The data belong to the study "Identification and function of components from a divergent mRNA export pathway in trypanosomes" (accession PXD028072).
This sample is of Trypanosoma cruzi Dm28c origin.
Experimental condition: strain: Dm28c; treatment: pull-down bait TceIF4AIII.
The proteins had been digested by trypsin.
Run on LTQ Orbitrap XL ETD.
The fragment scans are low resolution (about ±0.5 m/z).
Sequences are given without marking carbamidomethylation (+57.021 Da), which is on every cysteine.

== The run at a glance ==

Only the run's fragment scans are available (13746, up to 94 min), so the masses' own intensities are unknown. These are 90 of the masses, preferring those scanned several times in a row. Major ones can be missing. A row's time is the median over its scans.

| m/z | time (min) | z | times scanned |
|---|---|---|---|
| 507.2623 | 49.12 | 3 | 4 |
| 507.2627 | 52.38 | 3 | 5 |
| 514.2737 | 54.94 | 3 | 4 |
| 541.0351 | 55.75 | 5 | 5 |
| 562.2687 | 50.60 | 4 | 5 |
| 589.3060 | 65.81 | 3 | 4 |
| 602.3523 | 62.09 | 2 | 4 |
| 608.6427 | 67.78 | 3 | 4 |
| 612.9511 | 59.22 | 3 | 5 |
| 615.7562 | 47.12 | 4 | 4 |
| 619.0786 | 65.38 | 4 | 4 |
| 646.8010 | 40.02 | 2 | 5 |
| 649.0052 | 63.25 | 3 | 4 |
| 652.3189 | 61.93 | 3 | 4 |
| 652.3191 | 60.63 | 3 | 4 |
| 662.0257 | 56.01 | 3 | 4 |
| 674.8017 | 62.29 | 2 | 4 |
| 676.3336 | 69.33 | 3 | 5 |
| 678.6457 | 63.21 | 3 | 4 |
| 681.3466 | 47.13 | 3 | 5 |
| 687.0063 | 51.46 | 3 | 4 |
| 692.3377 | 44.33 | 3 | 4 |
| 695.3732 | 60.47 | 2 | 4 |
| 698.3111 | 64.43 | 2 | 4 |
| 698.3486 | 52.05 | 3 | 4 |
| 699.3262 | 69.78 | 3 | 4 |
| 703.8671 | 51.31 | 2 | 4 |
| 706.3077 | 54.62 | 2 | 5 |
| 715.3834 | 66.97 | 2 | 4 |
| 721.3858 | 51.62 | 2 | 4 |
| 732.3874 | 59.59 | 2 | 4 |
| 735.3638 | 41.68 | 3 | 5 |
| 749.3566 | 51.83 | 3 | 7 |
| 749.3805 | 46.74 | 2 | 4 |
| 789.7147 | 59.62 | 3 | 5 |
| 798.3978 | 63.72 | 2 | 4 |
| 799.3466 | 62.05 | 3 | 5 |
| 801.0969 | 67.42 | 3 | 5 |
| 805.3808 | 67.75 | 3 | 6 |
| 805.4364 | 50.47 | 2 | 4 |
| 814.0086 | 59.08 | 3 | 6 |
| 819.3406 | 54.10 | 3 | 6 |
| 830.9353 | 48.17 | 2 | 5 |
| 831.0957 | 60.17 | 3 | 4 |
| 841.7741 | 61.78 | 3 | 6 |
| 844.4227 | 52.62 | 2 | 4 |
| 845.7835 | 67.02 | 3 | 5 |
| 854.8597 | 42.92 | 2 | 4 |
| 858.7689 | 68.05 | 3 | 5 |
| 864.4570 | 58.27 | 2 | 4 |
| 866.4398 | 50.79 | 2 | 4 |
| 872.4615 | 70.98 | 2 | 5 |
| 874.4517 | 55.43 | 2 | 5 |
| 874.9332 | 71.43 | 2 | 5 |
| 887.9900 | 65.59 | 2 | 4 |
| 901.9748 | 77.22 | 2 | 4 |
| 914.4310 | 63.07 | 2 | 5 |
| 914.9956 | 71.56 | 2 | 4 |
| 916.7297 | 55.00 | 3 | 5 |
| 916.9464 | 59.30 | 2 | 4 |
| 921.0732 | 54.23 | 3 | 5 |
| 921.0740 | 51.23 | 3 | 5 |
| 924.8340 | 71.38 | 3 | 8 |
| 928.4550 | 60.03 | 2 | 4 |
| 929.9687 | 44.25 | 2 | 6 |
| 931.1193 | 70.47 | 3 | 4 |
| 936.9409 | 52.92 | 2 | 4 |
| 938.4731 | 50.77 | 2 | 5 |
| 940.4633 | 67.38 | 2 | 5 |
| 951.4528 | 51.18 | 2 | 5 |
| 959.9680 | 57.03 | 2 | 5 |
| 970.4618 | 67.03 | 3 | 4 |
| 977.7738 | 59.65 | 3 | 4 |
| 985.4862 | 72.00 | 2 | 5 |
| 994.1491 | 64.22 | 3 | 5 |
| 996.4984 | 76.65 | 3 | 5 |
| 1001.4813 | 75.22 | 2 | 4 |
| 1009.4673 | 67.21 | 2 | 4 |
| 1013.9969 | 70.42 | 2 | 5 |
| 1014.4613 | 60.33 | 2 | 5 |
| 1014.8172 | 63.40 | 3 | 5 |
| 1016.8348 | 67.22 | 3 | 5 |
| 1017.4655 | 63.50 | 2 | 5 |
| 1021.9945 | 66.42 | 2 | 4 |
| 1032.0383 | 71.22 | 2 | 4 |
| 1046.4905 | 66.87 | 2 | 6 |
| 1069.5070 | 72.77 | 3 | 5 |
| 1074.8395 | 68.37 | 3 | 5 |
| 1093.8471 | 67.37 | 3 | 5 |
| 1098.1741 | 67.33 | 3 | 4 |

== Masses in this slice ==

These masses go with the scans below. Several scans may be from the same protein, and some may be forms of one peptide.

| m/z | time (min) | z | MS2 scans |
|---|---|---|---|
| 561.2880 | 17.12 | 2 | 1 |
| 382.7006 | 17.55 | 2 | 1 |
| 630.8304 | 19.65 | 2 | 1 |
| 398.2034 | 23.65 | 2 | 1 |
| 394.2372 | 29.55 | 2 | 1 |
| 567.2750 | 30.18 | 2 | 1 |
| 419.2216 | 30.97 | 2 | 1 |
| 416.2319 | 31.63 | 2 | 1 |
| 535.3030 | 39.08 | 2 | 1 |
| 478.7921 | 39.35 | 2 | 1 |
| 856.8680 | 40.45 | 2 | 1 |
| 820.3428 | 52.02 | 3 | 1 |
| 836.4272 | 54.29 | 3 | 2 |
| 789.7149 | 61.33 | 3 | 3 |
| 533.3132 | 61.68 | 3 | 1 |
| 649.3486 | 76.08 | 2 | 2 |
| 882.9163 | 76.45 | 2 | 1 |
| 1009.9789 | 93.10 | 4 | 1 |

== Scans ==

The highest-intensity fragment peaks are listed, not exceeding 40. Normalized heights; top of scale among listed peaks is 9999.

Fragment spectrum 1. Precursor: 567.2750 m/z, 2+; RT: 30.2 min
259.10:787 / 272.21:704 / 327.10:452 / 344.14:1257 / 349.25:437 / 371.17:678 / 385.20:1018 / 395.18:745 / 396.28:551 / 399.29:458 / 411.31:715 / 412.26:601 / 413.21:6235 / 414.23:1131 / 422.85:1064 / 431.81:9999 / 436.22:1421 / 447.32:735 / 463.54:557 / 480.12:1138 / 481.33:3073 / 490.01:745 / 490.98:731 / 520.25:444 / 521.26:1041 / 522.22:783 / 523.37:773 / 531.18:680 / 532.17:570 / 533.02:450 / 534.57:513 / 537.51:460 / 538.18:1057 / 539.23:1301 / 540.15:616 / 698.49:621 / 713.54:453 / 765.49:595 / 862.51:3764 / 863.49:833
What each peak is: y(3) (349.25) | y(4) (436.22) | y(7) (765.49) | y(8) (862.51) | y(8)²⁺ (431.81) | y(9)²⁺ (481.33) | y(10)²⁺ (539.23) | b(3) (272.21) | b(7) (698.49) | y(8)-H2O²⁺ (422.85) | y(8)+i (863.49)
Proposed peptide: GDVPDTLSSSR
P(correct): 99%

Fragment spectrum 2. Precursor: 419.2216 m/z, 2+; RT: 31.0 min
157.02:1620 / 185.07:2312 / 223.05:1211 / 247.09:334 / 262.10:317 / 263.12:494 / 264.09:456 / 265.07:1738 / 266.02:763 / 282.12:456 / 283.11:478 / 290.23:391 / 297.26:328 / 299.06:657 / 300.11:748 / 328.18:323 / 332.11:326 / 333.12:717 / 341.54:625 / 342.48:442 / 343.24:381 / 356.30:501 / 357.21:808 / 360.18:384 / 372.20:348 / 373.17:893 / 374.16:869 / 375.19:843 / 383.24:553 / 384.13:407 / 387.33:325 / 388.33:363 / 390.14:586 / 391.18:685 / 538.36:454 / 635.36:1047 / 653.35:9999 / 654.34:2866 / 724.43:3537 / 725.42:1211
What each peak is: y(2) (262.10) | y(4) (538.36) | y(5) (653.35) | b(2) (185.07) | b(3) (300.11) | y(3)-H2O (357.21) | y(5)-H2O (635.36) | b(3)-H2O (282.12) | a(2) (157.02) | y(5)+i (654.34)
Proposed peptide: AIDYIDK
P(correct): 90%

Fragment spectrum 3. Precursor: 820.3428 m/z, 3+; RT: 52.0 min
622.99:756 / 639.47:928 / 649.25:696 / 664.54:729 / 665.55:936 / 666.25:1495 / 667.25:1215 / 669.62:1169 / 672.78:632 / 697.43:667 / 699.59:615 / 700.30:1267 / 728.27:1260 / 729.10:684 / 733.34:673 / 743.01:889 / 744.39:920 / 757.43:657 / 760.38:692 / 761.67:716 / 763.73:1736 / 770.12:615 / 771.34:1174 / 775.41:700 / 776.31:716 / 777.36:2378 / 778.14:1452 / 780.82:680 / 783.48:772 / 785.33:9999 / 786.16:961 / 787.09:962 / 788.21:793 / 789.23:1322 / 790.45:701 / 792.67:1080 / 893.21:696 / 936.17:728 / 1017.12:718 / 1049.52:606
What each peak is: none made
Proposed peptide: no reliable match

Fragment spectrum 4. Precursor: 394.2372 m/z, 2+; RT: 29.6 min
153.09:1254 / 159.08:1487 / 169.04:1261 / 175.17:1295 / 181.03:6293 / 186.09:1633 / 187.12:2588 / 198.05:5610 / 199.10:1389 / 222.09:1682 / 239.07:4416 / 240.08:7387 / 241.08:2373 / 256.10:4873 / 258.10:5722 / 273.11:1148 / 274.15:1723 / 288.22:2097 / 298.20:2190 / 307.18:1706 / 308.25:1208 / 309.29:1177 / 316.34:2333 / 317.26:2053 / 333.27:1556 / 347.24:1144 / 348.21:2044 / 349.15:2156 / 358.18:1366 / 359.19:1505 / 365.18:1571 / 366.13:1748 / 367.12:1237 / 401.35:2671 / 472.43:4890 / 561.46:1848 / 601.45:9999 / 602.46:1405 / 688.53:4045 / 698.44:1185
What each peak is: y(1) (175.17) | y(3) (401.35) | y(4) (472.43) | y(5) (601.45) | y(6) (688.53) | b(2) (187.12) | b(3) (316.34) | b(2)-H2O (169.04) | b(3)-H2O (298.20) | a(2) (159.08) | y(2) or a(3) (288.22) | y(5)+i (602.46)
Proposed peptide: VSEAILR
P(correct): 95%

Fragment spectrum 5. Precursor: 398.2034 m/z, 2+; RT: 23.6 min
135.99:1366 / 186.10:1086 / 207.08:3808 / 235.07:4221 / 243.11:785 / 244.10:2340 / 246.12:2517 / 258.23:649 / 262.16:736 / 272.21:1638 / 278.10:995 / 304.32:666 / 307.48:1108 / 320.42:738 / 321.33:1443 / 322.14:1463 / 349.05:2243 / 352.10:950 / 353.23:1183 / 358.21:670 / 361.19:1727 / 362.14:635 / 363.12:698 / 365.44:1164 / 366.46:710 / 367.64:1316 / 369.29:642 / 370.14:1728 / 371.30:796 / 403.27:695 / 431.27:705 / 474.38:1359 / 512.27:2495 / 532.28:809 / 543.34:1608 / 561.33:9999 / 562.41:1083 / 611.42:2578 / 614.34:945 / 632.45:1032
What each peak is: y(2) (246.12) | y(3) (361.19) | y(4) (474.38) | y(5) (561.33) | y(6) (632.45) | b(2) (235.07) | b(3) (322.14) | y(5)-H2O (543.34) | y(6)-H2O (614.34) | b(5)-H2O (532.28) | a(2) (207.08) | y(5)+i (562.41)
Proposed peptide: YASLDAR
P(correct): 99%

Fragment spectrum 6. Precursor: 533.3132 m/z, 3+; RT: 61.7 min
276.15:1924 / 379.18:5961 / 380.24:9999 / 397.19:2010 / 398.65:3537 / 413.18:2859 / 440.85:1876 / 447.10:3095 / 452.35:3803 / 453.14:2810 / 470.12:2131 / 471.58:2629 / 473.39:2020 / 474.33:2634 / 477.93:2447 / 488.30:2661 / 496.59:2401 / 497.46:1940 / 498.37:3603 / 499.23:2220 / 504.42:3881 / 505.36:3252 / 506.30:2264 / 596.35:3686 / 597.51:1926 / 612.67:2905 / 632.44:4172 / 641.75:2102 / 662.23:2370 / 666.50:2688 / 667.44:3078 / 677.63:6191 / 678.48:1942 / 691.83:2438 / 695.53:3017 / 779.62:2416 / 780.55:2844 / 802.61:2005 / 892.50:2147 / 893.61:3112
What each peak is: y(2) (276.15) | y(4) (504.42) | y(5) (632.44) | y(7) (802.61) | y(8)²⁺ (452.35) | b(6) (596.35) | b(7) (695.53) | b(8)²⁺ (398.65) | b(12)²⁺ (612.67) | b(13)²⁺ (662.23) | b(6)+i (597.51)
Proposed peptide: KAPLSVVTGLQEVTR
P(correct): 99%

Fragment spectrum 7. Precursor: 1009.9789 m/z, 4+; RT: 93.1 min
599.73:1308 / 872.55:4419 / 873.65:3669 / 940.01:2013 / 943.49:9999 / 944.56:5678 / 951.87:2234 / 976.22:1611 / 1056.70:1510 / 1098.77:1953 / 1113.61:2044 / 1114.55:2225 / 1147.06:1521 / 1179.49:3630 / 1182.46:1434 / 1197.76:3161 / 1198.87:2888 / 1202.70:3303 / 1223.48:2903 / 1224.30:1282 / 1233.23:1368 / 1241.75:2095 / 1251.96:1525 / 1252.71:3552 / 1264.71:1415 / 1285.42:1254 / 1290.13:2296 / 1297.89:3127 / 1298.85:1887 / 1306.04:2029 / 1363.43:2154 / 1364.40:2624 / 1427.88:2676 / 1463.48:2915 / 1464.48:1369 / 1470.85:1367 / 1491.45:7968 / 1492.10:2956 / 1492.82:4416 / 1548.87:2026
What each peak is: none made
Proposed peptide: unassigned

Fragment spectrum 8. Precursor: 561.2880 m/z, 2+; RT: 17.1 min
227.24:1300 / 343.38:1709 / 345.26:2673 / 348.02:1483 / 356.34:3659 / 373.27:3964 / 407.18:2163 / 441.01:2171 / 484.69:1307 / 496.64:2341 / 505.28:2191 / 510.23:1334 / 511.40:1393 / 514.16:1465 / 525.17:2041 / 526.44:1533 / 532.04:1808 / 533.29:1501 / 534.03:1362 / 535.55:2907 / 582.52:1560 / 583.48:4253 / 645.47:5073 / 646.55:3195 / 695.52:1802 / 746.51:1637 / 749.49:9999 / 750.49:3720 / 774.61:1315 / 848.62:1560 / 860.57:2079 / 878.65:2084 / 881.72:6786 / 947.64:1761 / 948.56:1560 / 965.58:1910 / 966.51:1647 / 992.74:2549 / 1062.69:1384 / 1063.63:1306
What each peak is: b(6)-H2O (511.40) | y(8) or b(9) (860.57) | y(9) or b(10) (947.64)
Proposed peptide: SSSPVAHPPSR
P(correct): 45%
Not ruled out: anything else (55%)

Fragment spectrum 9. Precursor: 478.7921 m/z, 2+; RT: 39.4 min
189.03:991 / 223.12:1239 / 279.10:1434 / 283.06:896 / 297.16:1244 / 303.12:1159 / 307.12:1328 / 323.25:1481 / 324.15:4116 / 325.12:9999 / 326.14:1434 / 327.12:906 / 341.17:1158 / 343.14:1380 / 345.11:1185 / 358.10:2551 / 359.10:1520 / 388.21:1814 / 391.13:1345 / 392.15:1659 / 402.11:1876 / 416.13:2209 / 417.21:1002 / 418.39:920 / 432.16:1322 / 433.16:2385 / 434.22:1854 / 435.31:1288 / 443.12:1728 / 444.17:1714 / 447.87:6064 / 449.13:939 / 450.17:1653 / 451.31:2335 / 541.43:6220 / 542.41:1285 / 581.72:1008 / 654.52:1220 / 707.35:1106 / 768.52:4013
What each peak is: y(5) (541.43) | y(6) (654.52) | y(7) (768.52) | b(2) (189.03) | b(3) (303.12) | b(4) (416.13) | y(5)+i (542.41)
Proposed peptide: TSNIPILAK
P(correct): 98%

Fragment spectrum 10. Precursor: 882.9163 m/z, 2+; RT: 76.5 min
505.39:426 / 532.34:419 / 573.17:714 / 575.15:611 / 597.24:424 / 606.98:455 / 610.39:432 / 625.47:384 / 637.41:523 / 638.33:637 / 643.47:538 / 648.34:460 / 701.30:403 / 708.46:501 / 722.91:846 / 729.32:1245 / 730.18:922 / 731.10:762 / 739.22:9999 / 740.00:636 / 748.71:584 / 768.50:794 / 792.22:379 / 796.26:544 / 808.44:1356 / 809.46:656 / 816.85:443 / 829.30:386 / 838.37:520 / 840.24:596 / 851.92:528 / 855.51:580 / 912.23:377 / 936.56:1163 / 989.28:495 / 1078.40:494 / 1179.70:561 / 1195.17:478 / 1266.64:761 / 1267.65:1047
What each peak is: y(7) (808.44) | y(8) (936.56) | y(10) (1179.70) | y(11) (1266.64) | y(13)²⁺ (739.22) | b(6) (643.47) | y(4)-NH3 (505.39) | b(6)-H2O (625.47) | y(7)+i (809.46)
Proposed peptide: (fo)-FIPISGWQGDNM(ox)IDK
P(correct): 35%
Not ruled out: anything else (65%)

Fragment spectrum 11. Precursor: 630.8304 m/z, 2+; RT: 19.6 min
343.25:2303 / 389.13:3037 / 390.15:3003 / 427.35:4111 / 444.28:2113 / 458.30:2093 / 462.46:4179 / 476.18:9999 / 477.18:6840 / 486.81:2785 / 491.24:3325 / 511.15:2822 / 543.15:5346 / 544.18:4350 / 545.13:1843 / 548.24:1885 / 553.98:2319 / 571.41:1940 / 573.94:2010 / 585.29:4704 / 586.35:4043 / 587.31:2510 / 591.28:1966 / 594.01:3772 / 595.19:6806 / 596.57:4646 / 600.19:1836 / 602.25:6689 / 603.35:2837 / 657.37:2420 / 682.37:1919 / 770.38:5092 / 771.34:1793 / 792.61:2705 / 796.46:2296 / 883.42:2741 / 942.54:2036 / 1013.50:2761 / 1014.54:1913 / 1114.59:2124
What each peak is: y(5) (491.24) | b(3) (343.25) | b(6) (657.37) | b(7) (770.38) | b(9) (942.54) | b(10) (1013.50) | b(11) (1114.59) | b(7)+i (771.34) | b(10)+i (1014.54)
Proposed peptide: RADNEAITAATK
P(correct): 99%

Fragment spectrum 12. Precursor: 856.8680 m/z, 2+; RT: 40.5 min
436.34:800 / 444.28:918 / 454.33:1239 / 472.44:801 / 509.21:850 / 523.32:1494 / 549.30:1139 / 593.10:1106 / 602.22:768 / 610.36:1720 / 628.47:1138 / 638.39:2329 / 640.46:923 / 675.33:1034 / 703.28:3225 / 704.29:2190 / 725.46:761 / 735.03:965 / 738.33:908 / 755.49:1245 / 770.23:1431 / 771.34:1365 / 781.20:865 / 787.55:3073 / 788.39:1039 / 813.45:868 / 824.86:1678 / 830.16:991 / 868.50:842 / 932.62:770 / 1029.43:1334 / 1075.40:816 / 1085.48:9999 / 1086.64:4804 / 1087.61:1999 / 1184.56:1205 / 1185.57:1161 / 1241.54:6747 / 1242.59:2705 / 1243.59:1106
What each peak is: y(3) (436.34) | y(4) (523.32) | y(5) (638.39) | y(7) (868.50) | y(9) (1085.48) | y(10) (1184.56) | y(10)²⁺ (593.10) | y(11) (1241.54) | b(5) (472.44) | b(7) (628.47) | b(5)-H2O (454.33) | b(7)-H2O (610.36) | a(5) (444.28) | y(9)+i (1086.64) | y(11)+i (1242.59)
Proposed peptide: VGDTVGVGCMVDSCEK
P(correct): 90%

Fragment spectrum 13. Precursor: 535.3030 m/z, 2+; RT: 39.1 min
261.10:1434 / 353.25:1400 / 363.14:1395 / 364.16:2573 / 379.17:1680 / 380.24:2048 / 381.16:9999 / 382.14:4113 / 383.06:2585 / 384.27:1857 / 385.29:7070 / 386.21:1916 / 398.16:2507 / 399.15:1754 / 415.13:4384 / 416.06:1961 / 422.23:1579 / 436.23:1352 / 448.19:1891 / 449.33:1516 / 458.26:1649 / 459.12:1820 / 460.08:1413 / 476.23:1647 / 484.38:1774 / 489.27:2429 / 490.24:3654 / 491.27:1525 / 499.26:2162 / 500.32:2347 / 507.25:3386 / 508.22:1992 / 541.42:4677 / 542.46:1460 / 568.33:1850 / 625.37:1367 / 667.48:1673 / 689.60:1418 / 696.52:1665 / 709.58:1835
What each peak is: y(3) (385.29) | y(4) (484.38) | y(5) (541.42) | b(4)-H2O (398.16) | b(6)-H2O (568.33) | y(3)+i (386.21) | y(5)+i (542.46)
Proposed peptide: EGTQLGVPIR
P(correct): 90%

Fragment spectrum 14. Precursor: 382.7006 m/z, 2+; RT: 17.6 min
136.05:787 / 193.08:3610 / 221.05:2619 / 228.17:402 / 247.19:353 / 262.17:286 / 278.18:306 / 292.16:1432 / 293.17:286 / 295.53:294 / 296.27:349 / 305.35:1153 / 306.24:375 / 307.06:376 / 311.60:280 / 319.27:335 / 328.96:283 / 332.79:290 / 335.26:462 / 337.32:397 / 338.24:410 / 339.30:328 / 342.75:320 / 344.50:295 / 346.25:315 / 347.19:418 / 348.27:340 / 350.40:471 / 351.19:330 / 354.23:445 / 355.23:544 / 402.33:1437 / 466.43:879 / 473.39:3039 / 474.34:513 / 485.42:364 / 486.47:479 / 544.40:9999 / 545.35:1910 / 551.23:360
What each peak is: y(3) (305.35) | y(4) (402.33) | y(5) (473.39) | y(6) (544.40) | b(2) (221.05) | b(3) (292.16) | a(2) (193.08) | a(4) (335.26) | y(5)+i (474.34) | y(6)+i (545.35)
Proposed peptide: GYAAPSAK
P(correct): 99%

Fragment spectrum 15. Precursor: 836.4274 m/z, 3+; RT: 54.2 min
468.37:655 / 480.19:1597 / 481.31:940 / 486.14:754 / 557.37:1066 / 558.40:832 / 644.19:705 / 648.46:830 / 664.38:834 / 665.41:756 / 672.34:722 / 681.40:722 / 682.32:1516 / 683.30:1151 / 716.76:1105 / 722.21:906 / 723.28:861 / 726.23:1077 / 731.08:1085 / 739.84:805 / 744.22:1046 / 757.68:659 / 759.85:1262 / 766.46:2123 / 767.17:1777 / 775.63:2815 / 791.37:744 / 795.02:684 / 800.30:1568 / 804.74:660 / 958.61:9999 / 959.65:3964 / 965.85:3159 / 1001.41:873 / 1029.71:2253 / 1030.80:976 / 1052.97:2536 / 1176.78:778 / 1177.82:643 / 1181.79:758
What each peak is: y(9) (958.61) | y(10) (1029.71) | y(11) (1176.78) | b(14)²⁺ (739.84) | b(15)²⁺ (775.63) | b(19)²⁺ (965.85) | b(14)-H2O²⁺ (731.08) | b(15)-H2O²⁺ (766.46) | y(9)+i (959.65) | y(10)+i (1030.80) | y(11)+i (1177.82)
Proposed peptide: VETGTM(ox)KPGDVVTFAPANVTTEVK
P(correct): 60%
Not ruled out: anything else (40%)

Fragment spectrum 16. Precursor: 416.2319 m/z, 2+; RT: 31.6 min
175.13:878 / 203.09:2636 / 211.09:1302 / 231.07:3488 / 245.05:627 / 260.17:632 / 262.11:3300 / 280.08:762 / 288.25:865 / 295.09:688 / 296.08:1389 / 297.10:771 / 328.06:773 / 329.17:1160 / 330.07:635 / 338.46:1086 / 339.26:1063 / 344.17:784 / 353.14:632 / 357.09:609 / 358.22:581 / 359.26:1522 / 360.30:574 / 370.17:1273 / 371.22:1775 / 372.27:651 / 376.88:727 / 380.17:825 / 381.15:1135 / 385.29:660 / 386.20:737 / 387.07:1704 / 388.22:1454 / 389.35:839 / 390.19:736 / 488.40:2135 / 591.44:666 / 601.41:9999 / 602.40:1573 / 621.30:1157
What each peak is: y(1) (175.13) | y(2) (288.25) | y(3) (359.26) | y(4) (488.40) | y(5) (601.41) | b(2) (231.07) | b(3) (344.17) | a(2) (203.09) | y(5)+i (602.40)
Proposed peptide: TELEALR
P(correct): 95%

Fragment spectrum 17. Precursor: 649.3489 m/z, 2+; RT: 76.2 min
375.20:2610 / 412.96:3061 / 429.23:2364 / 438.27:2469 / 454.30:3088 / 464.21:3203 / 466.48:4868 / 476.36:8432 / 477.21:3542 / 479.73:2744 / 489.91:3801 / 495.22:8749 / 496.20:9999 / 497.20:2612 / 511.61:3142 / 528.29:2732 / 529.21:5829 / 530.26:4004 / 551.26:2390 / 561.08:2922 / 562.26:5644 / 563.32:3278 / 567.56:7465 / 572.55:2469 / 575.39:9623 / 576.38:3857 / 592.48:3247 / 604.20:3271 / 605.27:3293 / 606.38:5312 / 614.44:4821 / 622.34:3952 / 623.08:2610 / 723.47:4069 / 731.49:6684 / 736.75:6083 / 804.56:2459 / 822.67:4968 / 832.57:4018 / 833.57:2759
What each peak is: y(3) (476.36) | y(4) (575.39) | y(6) (731.49) | y(7) (832.57) | b(5) (466.48) | b(8) (723.47) | b(9) (822.67) | b(9)-H2O (804.56) | y(3)+i (477.21) | y(4)+i (576.38) | y(7)+i (833.57)
Proposed peptide: (pyro)-QLGALTGVVWDR
P(correct): 90%

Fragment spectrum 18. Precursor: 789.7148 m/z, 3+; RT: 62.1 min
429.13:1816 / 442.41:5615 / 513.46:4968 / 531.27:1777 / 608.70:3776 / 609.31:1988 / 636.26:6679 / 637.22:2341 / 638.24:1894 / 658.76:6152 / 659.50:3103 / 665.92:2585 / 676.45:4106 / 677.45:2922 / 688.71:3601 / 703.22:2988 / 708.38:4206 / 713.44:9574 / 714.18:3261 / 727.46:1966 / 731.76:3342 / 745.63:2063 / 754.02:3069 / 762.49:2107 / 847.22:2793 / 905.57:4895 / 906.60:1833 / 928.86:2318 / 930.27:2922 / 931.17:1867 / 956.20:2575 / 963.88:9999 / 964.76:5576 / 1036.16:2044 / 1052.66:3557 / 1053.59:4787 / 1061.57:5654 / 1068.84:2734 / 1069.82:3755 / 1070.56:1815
What each peak is: y(4) (442.41) | y(5) (513.46) | y(6) (676.45) | y(8) (905.57) | y(9) (1052.66) | y(18)³⁺ (713.44) | b(10)²⁺ (608.70) | b(11)²⁺ (658.76) | b(12)²⁺ (731.76) | b(16)²⁺ (963.88) | b(18)²⁺ (1068.84) | b(9)-NH3 (1070.56) | y(8)+i (906.60)
Proposed peptide: MVPQKPM(ox)CVEVFNDYAPLGR
P(correct): 75%
Not ruled out: M(ox)VPQKPMCVEVFNDYAPLGR (10%)
The site of the modification is ambiguous.

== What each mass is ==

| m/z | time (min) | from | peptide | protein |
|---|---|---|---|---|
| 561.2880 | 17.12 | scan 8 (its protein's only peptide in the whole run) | SSSPVAHPPSR (only a guess) | Uncharacterized protein (A0A2V2WCK3), if the peptide is right (rests on one peptide) |
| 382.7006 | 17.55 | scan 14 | GYAAPSAK | Putative NADP-dependent alcohol hydrogenase (A0A2V2UNT1) |
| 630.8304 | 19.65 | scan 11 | RADNEAITAATK | Citrate synthase (V5BWC7) |
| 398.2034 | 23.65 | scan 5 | YASLDAR | GMPR |
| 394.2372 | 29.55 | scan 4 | VSEAILR | ATP-dependent Clp protease subunit (V5AYJ4) |
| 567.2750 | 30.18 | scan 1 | GDVPDTLSSSR | ATP-dependent Clp protease subunit (V5AYJ4) |
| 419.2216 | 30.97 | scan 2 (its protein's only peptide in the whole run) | AIDYIDK | Flagellar Member 3 (A0A2V2V458) (rests on one peptide) |
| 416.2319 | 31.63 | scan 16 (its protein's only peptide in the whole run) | TELEALR | TPNI (rests on one peptide) |
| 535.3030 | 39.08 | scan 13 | EGTQLGVPIR | NADPH--hemoprotein reductase (A0A2V2UM14) |
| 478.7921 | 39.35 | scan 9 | TSNIPILAK | GMPR |
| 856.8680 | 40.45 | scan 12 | VGDTVGVGCMVDSCEK | Putative NADP-dependent alcohol hydrogenase (A0A2V2UNT1) |
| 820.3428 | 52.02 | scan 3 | not assigned | - |
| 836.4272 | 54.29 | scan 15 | VETGTM(ox)KPGDVVTFAPANVTTEVK (uncertain) | Elongation factor 1-alpha (Ef-1-alpha) (V5DGZ5), if the peptide is right |
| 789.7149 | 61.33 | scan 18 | MVPQKPM(ox)CVEVFNDYAPLGR (site uncertain) | Elongation factor 1-alpha (Ef-1-alpha) (V5DGZ5) |
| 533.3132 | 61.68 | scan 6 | KAPLSVVTGLQEVTR | 60S ribosomal protein L7a (V5DPU1) |
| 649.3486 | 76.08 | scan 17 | (pyro)-QLGALTGVVWDR | Citrate synthase (V5BWC7) |
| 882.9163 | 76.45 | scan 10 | (fo)-FIPISGWQGDNM(ox)IDK (only a guess) | Elongation factor 1-alpha (Ef-1-alpha) (V5DGZ5), if the peptide is right |
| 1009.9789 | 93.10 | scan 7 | not assigned | - |

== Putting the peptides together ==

- Scans 1 and 4: 2 peptides of ATP-dependent Clp protease subunit (TCDM_12171, V5AYJ4). These scans cover residues 225-235 and 581-587 of its 878 residues.
- Scans 5 and 9: 2 peptides of GMP reductase (GMPR, V5BAV1). These scans cover residues 191-199 and 220-226 of its 491 residues.
- Scans 11 and 17: 2 peptides of Citrate synthase (TCDM_02367, V5BWC7). These scans cover residues 140-151 and 437-448 of its 472 residues.
- Scans 12 and 14: 2 peptides of Putative NADP-dependent alcohol hydrogenase (C4B63_145g18, A0A2V2UNT1). These scans cover residues 7-14 and 82-97 of its 351 residues.